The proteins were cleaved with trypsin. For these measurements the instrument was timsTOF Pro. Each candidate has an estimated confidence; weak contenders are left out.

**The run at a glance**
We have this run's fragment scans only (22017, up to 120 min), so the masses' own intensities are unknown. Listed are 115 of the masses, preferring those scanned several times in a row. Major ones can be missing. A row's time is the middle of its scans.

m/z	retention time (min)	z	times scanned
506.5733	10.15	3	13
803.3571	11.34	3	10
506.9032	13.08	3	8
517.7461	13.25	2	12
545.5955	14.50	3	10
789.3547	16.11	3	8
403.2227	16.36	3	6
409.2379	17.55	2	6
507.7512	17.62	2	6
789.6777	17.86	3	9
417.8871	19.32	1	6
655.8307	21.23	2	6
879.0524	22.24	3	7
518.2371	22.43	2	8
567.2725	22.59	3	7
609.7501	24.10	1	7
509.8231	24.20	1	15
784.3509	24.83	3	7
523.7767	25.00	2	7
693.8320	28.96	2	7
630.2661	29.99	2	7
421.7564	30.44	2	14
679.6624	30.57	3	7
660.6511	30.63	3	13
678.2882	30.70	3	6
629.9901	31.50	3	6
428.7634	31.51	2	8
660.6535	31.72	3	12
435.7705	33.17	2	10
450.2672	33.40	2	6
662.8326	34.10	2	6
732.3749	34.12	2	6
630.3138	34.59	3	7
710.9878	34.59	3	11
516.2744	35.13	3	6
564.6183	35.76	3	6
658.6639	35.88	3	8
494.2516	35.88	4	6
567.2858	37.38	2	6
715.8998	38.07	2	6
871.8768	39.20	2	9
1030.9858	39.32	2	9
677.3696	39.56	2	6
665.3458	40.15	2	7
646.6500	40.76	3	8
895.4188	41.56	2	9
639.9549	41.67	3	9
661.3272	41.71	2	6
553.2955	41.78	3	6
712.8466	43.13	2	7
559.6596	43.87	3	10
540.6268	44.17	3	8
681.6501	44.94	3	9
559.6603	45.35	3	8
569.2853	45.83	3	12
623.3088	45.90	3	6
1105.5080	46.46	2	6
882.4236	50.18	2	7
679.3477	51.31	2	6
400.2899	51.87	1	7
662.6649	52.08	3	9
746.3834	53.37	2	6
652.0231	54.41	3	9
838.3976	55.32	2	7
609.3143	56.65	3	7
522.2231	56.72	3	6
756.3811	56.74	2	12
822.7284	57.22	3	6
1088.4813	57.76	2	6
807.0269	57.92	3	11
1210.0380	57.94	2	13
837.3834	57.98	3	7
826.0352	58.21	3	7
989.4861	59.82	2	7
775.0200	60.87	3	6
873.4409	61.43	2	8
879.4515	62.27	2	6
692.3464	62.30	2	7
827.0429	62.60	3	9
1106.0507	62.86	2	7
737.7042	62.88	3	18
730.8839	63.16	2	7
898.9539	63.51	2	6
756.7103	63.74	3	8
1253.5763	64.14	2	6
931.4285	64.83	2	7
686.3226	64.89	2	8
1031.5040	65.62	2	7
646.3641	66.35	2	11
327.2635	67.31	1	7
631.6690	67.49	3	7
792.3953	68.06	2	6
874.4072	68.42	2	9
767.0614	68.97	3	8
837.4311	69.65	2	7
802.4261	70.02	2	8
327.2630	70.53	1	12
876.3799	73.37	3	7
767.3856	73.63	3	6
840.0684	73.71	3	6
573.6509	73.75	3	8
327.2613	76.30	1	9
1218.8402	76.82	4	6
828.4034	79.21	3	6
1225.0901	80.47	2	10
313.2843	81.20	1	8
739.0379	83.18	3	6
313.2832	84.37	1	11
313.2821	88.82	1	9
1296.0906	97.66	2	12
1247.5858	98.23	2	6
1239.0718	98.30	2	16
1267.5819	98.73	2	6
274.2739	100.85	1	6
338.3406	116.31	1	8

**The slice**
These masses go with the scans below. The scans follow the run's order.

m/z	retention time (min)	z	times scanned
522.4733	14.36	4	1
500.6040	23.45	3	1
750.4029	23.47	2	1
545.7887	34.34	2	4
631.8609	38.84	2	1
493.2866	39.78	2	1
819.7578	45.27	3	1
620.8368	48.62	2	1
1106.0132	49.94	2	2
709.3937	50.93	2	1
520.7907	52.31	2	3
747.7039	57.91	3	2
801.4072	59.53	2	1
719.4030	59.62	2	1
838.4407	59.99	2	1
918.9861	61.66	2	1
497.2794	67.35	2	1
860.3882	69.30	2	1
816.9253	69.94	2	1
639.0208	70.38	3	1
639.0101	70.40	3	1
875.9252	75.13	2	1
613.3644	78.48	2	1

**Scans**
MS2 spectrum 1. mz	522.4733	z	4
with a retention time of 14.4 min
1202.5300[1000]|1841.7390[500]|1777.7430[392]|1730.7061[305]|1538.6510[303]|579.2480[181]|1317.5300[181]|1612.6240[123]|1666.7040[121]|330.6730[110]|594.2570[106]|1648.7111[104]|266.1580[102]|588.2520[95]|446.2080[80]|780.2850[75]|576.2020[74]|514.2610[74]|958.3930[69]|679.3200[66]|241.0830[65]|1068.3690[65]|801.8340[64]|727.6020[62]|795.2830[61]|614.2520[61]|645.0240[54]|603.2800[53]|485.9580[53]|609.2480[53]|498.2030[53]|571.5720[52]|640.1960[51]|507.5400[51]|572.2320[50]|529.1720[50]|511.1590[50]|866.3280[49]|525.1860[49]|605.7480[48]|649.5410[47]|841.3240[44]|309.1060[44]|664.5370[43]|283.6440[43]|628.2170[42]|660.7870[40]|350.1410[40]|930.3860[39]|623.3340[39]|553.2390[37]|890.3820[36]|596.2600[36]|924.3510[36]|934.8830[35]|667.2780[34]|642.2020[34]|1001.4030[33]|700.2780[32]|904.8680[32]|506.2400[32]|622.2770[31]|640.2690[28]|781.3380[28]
Match: DLQEM(+15.99)HDPSQDDEREAR (very likely, 95%)
Identified fragments:
y4^2: 266.1580
y5^2: 330.6730
y7: 890.3820
y9^2: 553.2390
y10: 1202.5300
y14: 1730.7061
b14^3: 571.5720
b15: 1841.7390
y14-CH4SO: 1666.7040
internal-EM(+15.99)HD: 529.1720

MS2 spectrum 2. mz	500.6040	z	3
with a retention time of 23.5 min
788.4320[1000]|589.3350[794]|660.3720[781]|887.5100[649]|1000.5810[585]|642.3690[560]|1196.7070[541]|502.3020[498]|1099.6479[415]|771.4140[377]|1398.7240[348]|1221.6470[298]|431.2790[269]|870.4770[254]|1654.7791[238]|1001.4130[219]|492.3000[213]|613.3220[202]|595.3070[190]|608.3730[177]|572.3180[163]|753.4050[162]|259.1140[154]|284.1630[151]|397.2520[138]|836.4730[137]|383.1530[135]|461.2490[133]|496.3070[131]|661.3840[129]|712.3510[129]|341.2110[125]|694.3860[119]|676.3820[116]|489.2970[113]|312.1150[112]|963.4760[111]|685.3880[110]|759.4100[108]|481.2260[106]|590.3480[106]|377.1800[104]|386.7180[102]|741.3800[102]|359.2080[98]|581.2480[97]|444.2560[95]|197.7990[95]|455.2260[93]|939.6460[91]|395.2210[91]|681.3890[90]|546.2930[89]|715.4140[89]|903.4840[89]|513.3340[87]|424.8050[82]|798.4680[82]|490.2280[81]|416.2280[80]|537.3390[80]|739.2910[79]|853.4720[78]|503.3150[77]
Match: TDSPVIVQASAGARK (near certain, 99%)
Identified fragments:
y4: 431.2790
y5: 502.3020
y6: 589.3350
y7: 660.3720
y8: 788.4320
y9: 887.5100
y9^2: 444.2560
y10: 1000.5810
y11: 1099.6479
y12: 1196.7070
y13^2: 642.3690
b6: 613.3220
y6-NH3: 572.3180
y8-NH3: 771.4140
y9-NH3: 870.4770
y12-NH3^2: 590.3480
b4-H2O: 383.1530
b6-H2O: 595.3070
b7-H2O: 694.3860
internal-PVIVQ: 537.3390
internal-PVIVQA: 608.3730

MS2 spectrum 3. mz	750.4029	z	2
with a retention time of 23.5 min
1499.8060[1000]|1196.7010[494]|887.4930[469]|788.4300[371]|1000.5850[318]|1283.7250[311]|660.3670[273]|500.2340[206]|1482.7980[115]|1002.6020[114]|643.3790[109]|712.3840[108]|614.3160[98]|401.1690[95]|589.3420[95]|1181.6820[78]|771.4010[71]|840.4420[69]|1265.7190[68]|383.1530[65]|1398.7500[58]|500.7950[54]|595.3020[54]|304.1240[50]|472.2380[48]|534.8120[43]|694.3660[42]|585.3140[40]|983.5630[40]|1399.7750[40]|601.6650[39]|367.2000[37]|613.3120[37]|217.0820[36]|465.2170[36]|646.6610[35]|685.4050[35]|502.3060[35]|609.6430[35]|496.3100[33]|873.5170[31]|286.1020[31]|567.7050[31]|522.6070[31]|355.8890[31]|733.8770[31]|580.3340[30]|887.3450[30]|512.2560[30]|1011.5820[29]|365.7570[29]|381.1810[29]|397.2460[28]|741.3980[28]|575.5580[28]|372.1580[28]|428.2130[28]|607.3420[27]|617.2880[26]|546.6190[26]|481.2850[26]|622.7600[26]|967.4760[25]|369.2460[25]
Same neutral mass as scan 2, at another charge and at about the same time. The peaks in common include that scan's b6, y5, y6, y7, y8, y9, y10 and y12.
Match: TDSPVIVQASAGARK (near certain, 99%)
Identified fragments:
y5: 502.3060
y6: 589.3420
y7: 660.3670
y8: 788.4300
y9: 887.4930
y10: 1000.5850
y10^2: 500.7950
y12: 1196.7010
y13: 1283.7250
y14: 1398.7500
b2: 217.0820
b4: 401.1690
b5: 500.2340
b6: 613.3120
b7: 712.3840
b8: 840.4420
y8-NH3: 771.4010
y10-NH3: 983.5630
y13-H2O: 1265.7190
b3-H2O: 286.1020
b4-H2O: 383.1530
b6-H2O: 595.3020
b7-H2O: 694.3660
a5: 472.2380
prec-H2O^2: 741.3980
prec: 1499.8060

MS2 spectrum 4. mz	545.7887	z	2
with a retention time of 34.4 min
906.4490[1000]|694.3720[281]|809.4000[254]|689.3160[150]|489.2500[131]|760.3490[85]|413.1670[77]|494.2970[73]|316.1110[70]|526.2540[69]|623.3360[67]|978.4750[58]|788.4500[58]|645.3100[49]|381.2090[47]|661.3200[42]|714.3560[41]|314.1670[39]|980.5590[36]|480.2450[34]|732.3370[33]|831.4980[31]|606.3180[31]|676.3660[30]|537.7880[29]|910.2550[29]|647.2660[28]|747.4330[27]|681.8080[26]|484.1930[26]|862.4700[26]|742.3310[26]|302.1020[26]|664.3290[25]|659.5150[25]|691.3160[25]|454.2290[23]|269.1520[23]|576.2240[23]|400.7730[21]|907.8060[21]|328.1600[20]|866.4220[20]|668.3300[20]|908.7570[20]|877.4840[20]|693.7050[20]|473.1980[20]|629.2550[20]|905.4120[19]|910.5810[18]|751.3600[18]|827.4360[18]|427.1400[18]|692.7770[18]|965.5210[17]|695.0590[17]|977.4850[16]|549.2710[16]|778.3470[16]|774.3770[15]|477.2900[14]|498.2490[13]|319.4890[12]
Match: LAPDAEIYAK (near certain, 99%)
Identified fragments:
y3: 381.2090
y4: 494.2970
y5: 623.3360
y6: 694.3720
y7: 809.4000
y8: 906.4490
y9: 977.4850
y9^2: 489.2500
y5-NH3: 606.3180
y6-H2O: 676.3660
y9-H2O^2: 480.2450
internal-AEI: 314.1670
internal-DAE: 316.1110
internal-PDAE: 413.1670

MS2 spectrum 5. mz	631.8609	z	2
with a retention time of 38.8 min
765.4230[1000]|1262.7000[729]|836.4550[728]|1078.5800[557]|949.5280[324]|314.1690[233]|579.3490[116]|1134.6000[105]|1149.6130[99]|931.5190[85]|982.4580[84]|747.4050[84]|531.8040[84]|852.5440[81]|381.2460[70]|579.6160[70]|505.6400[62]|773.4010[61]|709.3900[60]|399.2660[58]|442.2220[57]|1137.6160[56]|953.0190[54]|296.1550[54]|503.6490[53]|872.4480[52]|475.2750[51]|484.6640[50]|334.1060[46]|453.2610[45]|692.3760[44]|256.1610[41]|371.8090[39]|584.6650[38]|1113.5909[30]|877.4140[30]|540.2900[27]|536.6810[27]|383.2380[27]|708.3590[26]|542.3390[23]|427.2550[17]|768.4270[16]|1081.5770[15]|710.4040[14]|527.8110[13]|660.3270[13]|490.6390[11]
Match: LAEIAGEYLRK (near certain, 99%)
Identified fragments:
y4: 579.3490
y6: 765.4230
y7: 836.4550
y8: 949.5280
y8^2: 475.2750
y9: 1078.5800
y10: 1149.6130
b3: 314.1690
b4: 427.2550
y3-NH3: 399.2660
y6-H2O: 747.4050
y8-H2O: 931.5190
b3-H2O: 296.1550
prec: 1262.7000

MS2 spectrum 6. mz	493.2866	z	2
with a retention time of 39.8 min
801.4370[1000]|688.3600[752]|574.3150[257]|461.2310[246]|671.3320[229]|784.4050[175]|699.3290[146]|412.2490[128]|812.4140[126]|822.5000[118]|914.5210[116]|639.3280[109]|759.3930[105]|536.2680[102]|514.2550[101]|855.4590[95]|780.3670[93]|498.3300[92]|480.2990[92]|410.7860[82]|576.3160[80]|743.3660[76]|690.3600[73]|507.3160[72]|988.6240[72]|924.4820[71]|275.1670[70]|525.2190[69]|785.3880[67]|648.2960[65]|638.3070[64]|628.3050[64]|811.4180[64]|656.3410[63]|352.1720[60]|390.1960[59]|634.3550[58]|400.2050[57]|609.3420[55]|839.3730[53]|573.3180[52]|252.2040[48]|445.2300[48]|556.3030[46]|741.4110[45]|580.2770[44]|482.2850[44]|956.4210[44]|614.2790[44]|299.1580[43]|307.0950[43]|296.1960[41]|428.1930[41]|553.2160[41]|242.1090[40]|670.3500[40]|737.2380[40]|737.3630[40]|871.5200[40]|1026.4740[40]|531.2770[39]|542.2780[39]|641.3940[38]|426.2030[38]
Match: AIINLADGAK (near certain, 99%)
Identified fragments:
y3: 275.1670
y4: 390.1960
y5: 461.2310
y6: 574.3150
y7: 688.3600
y8: 801.4370
y9: 914.5210
b4: 412.2490
y6-H2O: 556.3030
y7-H2O: 670.3500
y7-NH3: 671.3320
y8-NH3: 784.4050
b5-H2O: 507.3160

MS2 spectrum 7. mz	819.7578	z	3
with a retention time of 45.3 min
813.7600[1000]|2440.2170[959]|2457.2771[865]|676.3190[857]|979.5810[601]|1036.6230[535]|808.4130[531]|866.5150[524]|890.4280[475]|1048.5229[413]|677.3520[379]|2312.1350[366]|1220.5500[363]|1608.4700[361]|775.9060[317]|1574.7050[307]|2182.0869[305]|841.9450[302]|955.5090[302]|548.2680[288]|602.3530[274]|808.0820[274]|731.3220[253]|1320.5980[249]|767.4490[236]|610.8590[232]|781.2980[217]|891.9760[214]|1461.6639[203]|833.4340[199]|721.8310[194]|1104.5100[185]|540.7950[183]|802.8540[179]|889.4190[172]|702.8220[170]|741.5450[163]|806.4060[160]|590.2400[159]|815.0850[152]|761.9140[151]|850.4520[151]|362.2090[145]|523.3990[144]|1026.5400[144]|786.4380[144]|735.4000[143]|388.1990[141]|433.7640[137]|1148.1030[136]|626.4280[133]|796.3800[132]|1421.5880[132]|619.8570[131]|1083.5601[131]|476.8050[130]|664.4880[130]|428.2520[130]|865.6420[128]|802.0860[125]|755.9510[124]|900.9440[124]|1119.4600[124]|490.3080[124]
Match: LRQGALAGVLGTTDNTNVQGESQK (very likely, 90%)
Identified fragments:
y3: 362.2090
y5: 548.2680
y6: 676.3190
y7^2: 388.1990
y10: 1104.5100
y12: 1320.5980
y15^2: 796.3800
b8: 767.4490
b9: 866.5150
b9^2: 433.7640
b10^2: 490.3080
b11: 1036.6230
b13^2: 619.8570
b17^2: 841.9450
b19^2: 955.5090
b21^2: 1048.5229
y13-NH3^2: 702.8220
y14-NH3: 1461.6639
y14-NH3^2: 731.3220
y15-NH3: 1574.7050
y18-H2O^2: 900.9440
b13-H2O^2: 610.8590
b16-H2O^2: 775.9060
b17-NH3^2: 833.4340
b22-NH3^2: 1083.5601
prec-H2O^3: 813.7600

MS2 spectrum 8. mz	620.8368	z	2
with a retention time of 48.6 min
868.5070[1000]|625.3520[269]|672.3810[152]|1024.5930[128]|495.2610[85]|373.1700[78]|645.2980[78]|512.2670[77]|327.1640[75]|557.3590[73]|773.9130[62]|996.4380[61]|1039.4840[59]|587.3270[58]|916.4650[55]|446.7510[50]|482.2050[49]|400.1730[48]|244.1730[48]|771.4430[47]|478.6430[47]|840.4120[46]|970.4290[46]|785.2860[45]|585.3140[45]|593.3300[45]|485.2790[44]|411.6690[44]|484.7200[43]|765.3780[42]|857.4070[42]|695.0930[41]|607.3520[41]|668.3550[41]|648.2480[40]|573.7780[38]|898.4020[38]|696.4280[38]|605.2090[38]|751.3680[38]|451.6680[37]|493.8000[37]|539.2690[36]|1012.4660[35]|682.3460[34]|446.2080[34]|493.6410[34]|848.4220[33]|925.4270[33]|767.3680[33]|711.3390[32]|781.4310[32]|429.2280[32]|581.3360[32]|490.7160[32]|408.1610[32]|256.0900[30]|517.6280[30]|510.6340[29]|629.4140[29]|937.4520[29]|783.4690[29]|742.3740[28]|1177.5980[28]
Match: ESGVPVDTVIPK (likely, 70%)
Identified fragments:
y5: 557.3590
y6: 672.3810
y7: 771.4430
y8: 868.5070
y10: 1024.5930
b4: 373.1700
b3-H2O: 256.0900
internal-DTVI: 429.2280
internal-PVDTV: 512.2670
internal-PVDTVI: 625.3520

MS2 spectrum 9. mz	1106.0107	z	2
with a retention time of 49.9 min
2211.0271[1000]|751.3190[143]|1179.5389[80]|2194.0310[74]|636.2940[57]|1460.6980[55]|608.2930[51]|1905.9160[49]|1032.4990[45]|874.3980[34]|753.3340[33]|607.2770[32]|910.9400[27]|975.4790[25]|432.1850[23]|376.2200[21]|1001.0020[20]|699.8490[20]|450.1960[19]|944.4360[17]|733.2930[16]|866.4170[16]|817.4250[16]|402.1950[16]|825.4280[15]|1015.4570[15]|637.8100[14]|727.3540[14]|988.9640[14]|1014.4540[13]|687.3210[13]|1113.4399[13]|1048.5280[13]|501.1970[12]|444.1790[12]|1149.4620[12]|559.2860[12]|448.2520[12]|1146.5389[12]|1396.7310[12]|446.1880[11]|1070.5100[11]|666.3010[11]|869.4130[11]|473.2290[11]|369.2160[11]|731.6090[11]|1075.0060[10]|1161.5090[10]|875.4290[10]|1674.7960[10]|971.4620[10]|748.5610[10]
Match: AYASSGVDPAIM(+15.99)GTGPIC(+57.02)ATQK (near certain, 99%)
Identified fragments:
y3: 376.2200
y5: 607.2770
y7: 817.4250
y9: 975.4790
y14: 1460.6980
y16: 1674.7960
y17^2: 866.4170
y19: 1905.9160
y20^2: 988.9640
y21^2: 1070.5100
b7: 636.2940
b8: 751.3190
b11: 1032.4990
b12: 1179.5389
y12-H2O^2: 637.8100
y19-H2O^2: 944.4360
b12-H2O: 1161.5090
prec: 2211.0271

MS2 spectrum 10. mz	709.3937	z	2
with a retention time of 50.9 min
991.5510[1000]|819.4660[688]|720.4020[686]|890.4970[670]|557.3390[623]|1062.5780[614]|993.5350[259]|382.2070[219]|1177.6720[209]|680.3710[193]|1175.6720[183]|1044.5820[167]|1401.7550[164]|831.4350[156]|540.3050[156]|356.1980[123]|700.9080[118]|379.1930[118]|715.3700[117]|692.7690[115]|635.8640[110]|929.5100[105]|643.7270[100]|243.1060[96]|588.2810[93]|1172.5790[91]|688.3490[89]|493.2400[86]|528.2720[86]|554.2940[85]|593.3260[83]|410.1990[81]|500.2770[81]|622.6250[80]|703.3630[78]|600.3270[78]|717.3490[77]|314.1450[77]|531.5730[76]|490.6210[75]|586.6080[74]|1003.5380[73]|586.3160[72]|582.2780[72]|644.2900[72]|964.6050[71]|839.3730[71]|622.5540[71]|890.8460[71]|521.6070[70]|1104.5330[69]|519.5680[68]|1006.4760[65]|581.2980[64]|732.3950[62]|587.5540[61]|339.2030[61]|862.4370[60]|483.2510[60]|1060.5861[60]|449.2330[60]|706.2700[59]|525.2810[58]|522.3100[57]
Match: GGQLATAVYPATLR (near certain, 99%)
Identified fragments:
y5: 557.3390
y6: 720.4020
y7: 819.4660
y8: 890.4970
y9: 991.5510
y10: 1062.5780
y11: 1175.6720
b3: 243.1060
b4: 356.1980
b6: 528.2720
y5-NH3: 540.3050
y6-NH3: 703.3630
y10-H2O: 1044.5820
b5-NH3: 410.1990
b7-H2O: 581.2980
b7-NH3: 582.2780
b8-H2O: 680.3710
a6: 500.2770

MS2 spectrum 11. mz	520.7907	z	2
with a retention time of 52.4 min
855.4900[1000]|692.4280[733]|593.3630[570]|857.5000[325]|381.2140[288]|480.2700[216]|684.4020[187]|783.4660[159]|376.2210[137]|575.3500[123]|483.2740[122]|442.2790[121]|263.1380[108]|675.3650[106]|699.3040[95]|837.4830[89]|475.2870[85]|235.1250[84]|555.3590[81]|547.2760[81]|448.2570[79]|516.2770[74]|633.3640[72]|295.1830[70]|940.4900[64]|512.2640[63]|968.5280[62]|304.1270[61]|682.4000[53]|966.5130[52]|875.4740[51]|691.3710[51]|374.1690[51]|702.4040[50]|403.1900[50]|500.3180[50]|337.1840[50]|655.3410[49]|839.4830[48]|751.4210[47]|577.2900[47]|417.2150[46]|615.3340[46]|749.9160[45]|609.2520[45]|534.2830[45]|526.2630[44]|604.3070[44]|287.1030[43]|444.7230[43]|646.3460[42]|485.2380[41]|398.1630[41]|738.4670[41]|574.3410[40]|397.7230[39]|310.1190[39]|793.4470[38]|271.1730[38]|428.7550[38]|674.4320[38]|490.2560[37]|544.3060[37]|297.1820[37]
Match: GQYVLVSFK (near certain, 98%)
Identified fragments:
y3: 381.2140
y4: 480.2700
y5: 593.3630
y5^2: 297.1820
y6: 692.4280
y7: 855.4900
y5-H2O: 575.3500
y6-H2O: 674.4320
y7-H2O: 837.4830
y8-NH3: 966.5130
y8-H2O^2: 483.2740
internal-YV: 263.1380
internal-YVL: 376.2210
internal-YVLV: 475.2870

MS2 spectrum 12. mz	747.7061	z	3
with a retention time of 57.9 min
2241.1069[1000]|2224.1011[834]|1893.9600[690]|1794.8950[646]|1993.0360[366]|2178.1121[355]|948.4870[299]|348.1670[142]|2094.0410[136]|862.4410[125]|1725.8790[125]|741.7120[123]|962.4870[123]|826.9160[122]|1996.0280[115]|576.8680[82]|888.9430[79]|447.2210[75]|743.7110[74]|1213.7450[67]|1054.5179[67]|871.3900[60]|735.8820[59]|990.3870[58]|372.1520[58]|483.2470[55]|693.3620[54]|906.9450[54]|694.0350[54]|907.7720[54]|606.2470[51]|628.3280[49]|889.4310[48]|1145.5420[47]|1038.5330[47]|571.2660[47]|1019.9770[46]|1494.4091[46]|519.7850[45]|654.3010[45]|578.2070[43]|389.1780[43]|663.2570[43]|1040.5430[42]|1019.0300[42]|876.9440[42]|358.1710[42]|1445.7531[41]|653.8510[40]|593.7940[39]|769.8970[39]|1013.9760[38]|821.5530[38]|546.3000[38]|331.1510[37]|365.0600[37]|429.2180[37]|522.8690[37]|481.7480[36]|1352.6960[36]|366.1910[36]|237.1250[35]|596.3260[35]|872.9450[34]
Match: M(+15.99)TVVAADGQYVKPVTVDEFR (very likely, 90%)
Identified fragments:
y8: 962.4870
y8^2: 481.7480
y11: 1352.6960
y14^2: 826.9160
y15^2: 862.4410
y16: 1794.8950
y17: 1893.9600
y18: 1993.0360
y19: 2094.0410
b4: 447.2210
y16-H2O^2: 888.9430
y16-NH3^2: 889.4310
y19-H2O^2: 1038.5330
b4-H2O: 429.2180
b9-H2O: 871.3900
prec-H2O^3: 741.7120
prec: 2241.1069
internal-ADGQ: 372.1520

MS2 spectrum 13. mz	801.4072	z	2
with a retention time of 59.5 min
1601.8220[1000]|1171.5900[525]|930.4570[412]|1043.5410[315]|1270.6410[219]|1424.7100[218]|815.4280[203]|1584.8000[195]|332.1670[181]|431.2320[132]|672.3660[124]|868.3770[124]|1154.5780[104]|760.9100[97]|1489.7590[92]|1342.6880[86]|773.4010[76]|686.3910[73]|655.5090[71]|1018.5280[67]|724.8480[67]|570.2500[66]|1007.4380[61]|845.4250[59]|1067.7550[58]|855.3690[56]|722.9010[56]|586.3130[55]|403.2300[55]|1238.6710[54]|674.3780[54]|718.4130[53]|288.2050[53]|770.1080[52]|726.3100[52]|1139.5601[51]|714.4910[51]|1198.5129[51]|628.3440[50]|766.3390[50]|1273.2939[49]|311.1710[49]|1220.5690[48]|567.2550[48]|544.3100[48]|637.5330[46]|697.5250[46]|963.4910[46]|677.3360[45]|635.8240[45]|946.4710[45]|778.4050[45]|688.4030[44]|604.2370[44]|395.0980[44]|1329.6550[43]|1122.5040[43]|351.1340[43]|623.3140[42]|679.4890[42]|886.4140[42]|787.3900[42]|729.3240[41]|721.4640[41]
Match: LM(+15.99)AVQLDEGGGNLLR (near certain, 99%)
Identified fragments:
y2: 288.2050
y7: 686.3910
y8: 815.4280
y9: 930.4570
y10: 1043.5410
y11: 1171.5900
y11^2: 586.3130
b3: 332.1670
b4: 431.2320
b6: 672.3660
b7: 787.3900
y11-NH3: 1154.5780
prec: 1601.8220

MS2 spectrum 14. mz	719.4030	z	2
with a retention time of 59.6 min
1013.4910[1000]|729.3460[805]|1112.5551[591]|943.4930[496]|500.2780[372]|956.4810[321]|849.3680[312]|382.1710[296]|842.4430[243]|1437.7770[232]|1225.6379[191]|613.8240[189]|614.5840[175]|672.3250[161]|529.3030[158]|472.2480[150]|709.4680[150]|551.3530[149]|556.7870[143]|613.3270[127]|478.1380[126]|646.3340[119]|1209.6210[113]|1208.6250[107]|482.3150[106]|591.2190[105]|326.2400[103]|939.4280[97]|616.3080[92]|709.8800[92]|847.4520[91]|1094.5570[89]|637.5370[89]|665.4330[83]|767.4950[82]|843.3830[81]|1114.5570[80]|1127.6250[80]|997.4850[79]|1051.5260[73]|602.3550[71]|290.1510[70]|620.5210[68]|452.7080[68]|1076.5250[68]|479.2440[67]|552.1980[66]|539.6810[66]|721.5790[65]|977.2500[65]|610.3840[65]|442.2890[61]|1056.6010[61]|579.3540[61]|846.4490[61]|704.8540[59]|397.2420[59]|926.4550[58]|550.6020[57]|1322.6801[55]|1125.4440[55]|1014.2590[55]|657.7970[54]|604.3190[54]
Match: VILVGNLGGDPEVR (near certain, 99%)
Identified fragments:
y4: 500.2780
y6: 672.3250
y7: 729.3460
y8: 842.4430
y9: 956.4810
y10: 1013.4910
y11: 1112.5551
y11^2: 556.7870
y12: 1225.6379
y12^2: 613.3270
b3: 326.2400
b7: 709.4680
y9-NH3: 939.4280
y11-H2O: 1094.5570
y12-NH3: 1208.6250
y12-H2O^2: 604.3190
b6-NH3: 579.3540
y12^2 isotope: 613.8240
y12-NH3 isotope: 1209.6210

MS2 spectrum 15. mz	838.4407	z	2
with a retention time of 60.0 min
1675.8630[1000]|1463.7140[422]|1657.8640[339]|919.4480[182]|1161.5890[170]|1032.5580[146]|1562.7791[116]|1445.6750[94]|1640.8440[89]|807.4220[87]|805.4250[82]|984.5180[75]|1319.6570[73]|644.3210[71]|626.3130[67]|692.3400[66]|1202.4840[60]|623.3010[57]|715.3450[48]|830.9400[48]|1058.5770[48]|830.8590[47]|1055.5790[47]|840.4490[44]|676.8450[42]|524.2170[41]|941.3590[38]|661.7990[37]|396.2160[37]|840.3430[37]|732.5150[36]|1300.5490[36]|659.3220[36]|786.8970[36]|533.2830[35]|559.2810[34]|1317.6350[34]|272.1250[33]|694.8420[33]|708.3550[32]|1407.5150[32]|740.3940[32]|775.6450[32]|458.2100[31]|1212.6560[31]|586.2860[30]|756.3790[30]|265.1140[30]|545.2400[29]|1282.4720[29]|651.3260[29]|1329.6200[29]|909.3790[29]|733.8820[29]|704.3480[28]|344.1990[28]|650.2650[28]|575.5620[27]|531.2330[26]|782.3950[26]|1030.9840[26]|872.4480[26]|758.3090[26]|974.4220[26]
Match: LVGSGTEINISDELTK (very likely, 90%)
Identified fragments:
y6: 692.3400
y7: 805.4250
y9: 1032.5580
y10: 1161.5890
y12: 1319.6570
y14: 1463.7140
y15: 1562.7791
b7: 644.3210
y12-H2O^2: 651.3260
y13-H2O^2: 694.8420
b7-H2O: 626.3130
prec: 1675.8630

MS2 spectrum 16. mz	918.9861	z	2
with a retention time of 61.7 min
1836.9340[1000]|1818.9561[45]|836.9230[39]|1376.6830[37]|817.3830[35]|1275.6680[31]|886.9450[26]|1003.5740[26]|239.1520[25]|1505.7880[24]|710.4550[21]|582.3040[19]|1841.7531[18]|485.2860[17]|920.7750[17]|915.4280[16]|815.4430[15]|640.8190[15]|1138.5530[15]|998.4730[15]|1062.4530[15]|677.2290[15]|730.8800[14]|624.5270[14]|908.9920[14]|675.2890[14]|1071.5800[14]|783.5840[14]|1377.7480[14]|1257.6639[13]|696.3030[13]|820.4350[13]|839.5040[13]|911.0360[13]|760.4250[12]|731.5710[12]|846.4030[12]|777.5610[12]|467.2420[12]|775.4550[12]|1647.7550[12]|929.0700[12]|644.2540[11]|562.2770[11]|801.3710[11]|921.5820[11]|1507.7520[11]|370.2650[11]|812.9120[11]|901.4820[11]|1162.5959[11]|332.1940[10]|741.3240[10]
Match: VLRDLIEYC(+57.02)LTEGQK (very likely, 90%)
Identified fragments:
y3: 332.1940
y5: 562.2770
y8: 998.4730
y13^2: 812.9120
b6: 710.4550
b7: 839.5040
b9: 1162.5959
b10: 1275.6680
b12: 1505.7880
y7-H2O: 817.3830
b10-H2O: 1257.6639
b14-H2O^2: 836.9230

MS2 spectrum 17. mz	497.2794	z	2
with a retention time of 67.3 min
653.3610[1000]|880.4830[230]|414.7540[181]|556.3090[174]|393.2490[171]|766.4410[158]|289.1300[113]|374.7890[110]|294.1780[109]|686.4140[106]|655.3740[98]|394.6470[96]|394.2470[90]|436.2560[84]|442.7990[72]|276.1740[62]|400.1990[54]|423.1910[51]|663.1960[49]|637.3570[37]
Match: LNIPYVFK (very likely, 90%)
Identified fragments:
y2: 294.1780
y3: 393.2490
y4: 556.3090
y5: 653.3610
y6: 766.4410
y7: 880.4830

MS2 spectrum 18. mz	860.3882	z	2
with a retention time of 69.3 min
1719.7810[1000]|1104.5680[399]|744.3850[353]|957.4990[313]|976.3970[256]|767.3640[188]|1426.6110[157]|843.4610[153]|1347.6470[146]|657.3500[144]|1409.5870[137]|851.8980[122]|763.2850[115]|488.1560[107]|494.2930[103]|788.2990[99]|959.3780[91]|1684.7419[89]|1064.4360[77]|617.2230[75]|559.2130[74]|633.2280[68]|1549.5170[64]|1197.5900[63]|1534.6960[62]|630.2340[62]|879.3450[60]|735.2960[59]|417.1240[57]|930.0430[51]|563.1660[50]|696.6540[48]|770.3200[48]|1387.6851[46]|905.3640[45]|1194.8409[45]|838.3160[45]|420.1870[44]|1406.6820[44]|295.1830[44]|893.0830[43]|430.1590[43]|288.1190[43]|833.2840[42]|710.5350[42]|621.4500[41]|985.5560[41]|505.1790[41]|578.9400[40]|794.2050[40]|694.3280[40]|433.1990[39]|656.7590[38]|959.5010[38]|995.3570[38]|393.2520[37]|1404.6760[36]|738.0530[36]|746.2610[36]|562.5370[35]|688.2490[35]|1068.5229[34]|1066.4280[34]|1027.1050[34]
Match: ADEGDQFNVSYTVKF (near certain, 99%)
Identified fragments:
y3: 393.2520
y4: 494.2930
y5: 657.3500
y6: 744.3850
y7: 843.4610
y8: 957.4990
y9: 1104.5680
y11: 1347.6470
y12: 1404.6760
y13^2: 767.3640
b5: 488.1560
b7: 763.2850
b9: 976.3970
b13: 1426.6110
y12-NH3^2: 694.3280
b7-NH3: 746.2610
b9-NH3: 959.3780
b13-NH3: 1409.5870
a3: 288.1190
a7: 735.2960
prec-NH3^2: 851.8980
prec: 1719.7810
internal-DEGD: 417.1240

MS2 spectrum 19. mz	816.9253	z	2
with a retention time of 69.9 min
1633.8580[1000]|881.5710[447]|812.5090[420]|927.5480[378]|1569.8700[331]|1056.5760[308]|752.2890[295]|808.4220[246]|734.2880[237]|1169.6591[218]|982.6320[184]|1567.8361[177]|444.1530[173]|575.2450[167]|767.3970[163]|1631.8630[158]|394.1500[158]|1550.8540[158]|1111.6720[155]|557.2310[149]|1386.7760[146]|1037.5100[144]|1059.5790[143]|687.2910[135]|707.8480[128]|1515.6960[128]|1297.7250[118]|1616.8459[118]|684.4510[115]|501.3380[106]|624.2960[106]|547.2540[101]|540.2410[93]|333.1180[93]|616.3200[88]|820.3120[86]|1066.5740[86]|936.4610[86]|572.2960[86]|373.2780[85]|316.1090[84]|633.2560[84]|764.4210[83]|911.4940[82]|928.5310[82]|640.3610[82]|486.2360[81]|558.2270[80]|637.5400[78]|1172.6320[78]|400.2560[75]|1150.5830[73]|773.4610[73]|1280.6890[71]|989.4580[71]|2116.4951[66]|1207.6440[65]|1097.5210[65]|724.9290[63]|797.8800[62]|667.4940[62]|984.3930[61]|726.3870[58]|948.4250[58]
Match: VM(+15.99)M(+15.99)EQTPVGALALLK (near certain, 98%)
Identified fragments:
y3: 373.2780
y9: 881.5710
y10: 982.6320
y13: 1386.7760
y14^2: 767.3970
b3: 394.1500
b6: 752.2890
b8: 948.4250
b6-H2O: 734.2880
prec-NH3^2: 808.4220

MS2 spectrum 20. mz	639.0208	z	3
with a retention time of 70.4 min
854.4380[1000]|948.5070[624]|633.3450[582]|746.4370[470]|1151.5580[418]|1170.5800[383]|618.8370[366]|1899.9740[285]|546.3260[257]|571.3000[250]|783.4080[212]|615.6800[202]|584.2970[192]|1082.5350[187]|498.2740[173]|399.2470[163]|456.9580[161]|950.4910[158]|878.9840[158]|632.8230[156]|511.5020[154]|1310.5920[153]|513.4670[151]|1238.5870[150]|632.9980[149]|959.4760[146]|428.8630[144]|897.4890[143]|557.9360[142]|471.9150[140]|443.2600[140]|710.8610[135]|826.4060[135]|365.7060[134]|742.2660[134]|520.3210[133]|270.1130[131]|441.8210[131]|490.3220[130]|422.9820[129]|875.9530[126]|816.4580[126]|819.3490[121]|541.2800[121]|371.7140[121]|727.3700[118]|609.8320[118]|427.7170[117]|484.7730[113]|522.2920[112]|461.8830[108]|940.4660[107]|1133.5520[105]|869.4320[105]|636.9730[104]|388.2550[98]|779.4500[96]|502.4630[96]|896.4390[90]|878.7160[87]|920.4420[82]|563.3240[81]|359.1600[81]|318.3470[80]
Match: AAAGRALDGALDSISSALQK (very likely, 90%)
Identified fragments:
y3: 388.2550
y5: 546.3260
y6: 633.3450
y7: 746.4370
y9: 948.5070
b6: 498.2740
b9: 783.4080
b10: 854.4380
y8-NH3: 816.4580
y10-H2O^2: 522.2920
b11-NH3: 950.4910
b13-H2O: 1151.5580
b19-H2O^2: 875.9530
prec-H2O^3: 632.9980

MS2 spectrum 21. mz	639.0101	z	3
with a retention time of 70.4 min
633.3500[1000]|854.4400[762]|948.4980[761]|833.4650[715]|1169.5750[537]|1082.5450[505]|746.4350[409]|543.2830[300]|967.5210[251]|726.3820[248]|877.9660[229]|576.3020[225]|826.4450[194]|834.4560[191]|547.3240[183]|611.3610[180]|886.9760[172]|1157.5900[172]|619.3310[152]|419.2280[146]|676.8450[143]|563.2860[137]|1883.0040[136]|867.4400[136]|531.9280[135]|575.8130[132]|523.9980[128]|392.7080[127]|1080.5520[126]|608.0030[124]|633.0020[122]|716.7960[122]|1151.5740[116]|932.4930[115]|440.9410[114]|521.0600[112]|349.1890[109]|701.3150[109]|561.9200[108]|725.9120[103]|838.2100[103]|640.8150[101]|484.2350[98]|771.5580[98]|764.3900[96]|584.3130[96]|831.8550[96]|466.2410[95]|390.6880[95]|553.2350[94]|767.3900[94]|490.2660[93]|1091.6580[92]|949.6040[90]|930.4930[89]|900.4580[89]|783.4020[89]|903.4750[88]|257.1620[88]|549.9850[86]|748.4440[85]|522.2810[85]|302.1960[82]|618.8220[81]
Same precursor as scan 20 and at about the same time. Recurring here: scan 20's b9, b10, y6, y7 and y9.
Match: AAAGRALDGALDSISSALQK (near certain, 99%)
Identified fragments:
y6: 633.3500
y7: 746.4350
y8: 833.4650
y9: 948.4980
y18^2: 886.9760
b7: 611.3610
b8: 726.3820
b9: 783.4020
b10: 854.4400
b11: 967.5210
b12: 1082.5450
b13: 1169.5750
b17^2: 764.3900
y9-H2O: 930.4930
y9-NH3^2: 466.2410
y10-H2O^2: 522.2810
y18-H2O^2: 877.9660
b13-H2O: 1151.5740
b15-NH3^2: 676.8450
a10: 826.4450
prec-H2O^3: 633.0020

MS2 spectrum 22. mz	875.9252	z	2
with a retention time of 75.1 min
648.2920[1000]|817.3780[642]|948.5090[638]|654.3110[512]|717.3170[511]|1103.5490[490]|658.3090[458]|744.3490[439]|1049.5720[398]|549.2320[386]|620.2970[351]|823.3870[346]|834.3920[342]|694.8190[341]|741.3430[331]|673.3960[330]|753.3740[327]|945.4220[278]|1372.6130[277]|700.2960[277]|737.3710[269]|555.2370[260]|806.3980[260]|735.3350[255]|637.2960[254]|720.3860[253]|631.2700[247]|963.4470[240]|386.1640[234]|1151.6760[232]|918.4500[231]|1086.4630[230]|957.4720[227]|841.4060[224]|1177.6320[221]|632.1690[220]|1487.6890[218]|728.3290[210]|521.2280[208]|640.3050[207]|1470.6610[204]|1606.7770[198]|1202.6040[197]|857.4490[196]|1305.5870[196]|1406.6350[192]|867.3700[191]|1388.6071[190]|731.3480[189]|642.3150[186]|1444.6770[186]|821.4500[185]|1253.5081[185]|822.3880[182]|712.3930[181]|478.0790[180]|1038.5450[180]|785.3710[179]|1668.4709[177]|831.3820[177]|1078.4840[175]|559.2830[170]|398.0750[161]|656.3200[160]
Match: GYDNVVSVEDNLTVVQ (near certain, 99%)
Identified fragments:
y6: 673.3960
y10: 1103.5490
y11: 1202.6040
b5: 549.2320
b6: 648.2920
b7: 735.3350
b8: 834.3920
b9: 963.4470
b10: 1078.4840
b12: 1305.5870
b13: 1406.6350
b6-NH3: 631.2700
b7-H2O: 717.3170
b8-NH3: 817.3780
b9-H2O: 945.4220
b13-H2O: 1388.6071
b14-H2O: 1487.6890
a6: 620.2970
a8: 806.3980

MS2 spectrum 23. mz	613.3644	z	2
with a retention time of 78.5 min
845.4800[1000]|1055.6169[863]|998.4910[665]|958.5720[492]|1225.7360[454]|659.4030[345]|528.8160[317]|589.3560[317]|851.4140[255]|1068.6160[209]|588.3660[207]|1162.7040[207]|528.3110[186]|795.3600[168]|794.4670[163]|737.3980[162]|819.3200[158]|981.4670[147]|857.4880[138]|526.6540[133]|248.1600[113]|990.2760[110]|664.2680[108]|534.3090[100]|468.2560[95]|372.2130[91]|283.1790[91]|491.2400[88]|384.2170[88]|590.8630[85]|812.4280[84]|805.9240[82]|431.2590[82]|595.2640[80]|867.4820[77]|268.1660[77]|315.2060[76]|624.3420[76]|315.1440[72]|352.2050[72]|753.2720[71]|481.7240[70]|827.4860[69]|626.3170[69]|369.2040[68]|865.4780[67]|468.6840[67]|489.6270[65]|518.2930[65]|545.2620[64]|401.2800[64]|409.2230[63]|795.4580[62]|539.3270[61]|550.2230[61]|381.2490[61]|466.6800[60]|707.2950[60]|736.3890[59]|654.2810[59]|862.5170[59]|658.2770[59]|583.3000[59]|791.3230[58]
Match: (+57.02)-LPLWAGVLATK (very likely, 85%)
Identified fragments:
y2: 248.1600
y6: 588.3660
y7: 659.4030
y8: 845.4800
y9: 958.5720
y10: 1055.6169
y10^2: 528.3110
b2: 268.1660
b3: 381.2490
b7: 794.4670
y8-H2O: 827.4860
internal-WAG: 315.1440
internal-PLWA: 468.2560

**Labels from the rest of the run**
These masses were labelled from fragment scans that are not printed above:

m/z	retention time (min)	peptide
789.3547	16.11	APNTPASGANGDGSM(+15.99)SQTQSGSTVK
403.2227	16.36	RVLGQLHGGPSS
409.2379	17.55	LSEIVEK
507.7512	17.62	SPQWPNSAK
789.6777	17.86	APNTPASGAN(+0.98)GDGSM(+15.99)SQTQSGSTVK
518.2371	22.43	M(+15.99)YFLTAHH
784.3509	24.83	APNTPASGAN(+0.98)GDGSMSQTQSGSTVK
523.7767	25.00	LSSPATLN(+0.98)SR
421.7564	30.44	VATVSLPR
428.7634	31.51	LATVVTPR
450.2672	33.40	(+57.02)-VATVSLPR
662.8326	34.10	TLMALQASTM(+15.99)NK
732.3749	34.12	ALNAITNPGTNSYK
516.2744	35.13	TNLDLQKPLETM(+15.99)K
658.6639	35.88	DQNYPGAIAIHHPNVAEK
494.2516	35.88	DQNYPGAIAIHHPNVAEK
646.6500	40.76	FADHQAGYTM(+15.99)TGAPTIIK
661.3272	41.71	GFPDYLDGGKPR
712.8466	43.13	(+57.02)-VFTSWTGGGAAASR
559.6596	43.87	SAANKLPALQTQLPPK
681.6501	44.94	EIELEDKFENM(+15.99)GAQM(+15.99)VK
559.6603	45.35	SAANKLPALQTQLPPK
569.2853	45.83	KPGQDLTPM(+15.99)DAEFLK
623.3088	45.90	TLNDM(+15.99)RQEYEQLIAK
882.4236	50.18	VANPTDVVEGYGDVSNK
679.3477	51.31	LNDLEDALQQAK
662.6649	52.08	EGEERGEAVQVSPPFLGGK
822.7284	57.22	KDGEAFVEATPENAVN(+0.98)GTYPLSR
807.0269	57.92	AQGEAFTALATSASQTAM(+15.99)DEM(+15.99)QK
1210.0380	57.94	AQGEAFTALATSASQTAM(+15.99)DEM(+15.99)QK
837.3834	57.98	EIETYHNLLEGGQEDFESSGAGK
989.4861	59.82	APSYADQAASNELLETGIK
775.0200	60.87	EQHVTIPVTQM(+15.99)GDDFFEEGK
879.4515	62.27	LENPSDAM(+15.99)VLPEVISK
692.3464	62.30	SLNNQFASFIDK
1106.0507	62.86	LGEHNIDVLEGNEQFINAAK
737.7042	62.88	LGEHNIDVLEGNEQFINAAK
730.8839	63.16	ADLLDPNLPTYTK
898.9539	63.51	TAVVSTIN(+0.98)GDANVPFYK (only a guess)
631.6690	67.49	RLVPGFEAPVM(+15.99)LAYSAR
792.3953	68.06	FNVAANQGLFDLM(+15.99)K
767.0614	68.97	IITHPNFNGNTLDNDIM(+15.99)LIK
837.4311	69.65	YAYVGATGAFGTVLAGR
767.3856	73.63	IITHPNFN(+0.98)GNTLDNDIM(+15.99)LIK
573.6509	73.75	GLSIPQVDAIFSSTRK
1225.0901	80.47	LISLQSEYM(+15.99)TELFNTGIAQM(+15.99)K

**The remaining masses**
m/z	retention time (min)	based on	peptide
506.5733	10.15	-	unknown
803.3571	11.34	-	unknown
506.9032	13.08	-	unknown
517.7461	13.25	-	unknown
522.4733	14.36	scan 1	DLQEM(+15.99)HDPSQDDEREAR
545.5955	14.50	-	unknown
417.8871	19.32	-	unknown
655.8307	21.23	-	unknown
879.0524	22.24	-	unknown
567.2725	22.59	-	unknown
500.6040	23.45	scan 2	TDSPVIVQASAGARK
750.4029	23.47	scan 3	TDSPVIVQASAGARK
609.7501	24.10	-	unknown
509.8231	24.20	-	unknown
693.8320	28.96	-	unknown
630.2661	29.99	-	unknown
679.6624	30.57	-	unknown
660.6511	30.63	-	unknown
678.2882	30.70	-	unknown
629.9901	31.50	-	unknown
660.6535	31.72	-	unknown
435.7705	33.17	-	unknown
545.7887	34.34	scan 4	LAPDAEIYAK
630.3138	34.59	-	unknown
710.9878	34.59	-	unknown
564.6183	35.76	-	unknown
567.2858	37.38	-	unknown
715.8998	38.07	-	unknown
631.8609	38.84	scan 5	LAEIAGEYLRK
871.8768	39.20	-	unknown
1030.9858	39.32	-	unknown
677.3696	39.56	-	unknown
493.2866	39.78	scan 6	AIINLADGAK
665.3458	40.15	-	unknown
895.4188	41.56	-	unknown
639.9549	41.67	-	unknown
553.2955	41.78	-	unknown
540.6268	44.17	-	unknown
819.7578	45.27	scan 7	LRQGALAGVLGTTDNTNVQGESQK
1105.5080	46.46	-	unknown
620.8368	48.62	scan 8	ESGVPVDTVIPK (uncertain)
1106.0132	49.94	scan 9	AYASSGVDPAIM(+15.99)GTGPIC(+57.02)ATQK
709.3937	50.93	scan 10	GGQLATAVYPATLR
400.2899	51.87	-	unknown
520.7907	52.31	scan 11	GQYVLVSFK
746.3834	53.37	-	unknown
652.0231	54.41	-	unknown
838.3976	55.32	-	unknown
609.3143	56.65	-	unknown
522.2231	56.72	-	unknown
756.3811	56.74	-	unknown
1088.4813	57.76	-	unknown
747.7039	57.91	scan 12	M(+15.99)TVVAADGQYVKPVTVDEFR
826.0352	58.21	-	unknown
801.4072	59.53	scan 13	LM(+15.99)AVQLDEGGGNLLR
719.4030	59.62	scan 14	VILVGNLGGDPEVR
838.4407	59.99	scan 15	LVGSGTEINISDELTK
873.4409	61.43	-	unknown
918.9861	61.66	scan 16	VLRDLIEYC(+57.02)LTEGQK
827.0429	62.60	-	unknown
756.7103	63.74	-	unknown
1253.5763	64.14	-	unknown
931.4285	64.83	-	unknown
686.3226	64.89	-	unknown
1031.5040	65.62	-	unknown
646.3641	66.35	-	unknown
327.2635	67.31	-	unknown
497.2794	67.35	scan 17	LNIPYVFK
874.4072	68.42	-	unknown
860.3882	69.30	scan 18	ADEGDQFNVSYTVKF
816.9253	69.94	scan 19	VM(+15.99)M(+15.99)EQTPVGALALLK
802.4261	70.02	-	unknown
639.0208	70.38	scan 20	AAAGRALDGALDSISSALQK
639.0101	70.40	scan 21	AAAGRALDGALDSISSALQK
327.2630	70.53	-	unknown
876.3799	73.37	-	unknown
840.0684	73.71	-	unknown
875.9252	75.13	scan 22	GYDNVVSVEDNLTVVQ
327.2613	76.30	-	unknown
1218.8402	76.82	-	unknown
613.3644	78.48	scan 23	(+57.02)-LPLWAGVLATK
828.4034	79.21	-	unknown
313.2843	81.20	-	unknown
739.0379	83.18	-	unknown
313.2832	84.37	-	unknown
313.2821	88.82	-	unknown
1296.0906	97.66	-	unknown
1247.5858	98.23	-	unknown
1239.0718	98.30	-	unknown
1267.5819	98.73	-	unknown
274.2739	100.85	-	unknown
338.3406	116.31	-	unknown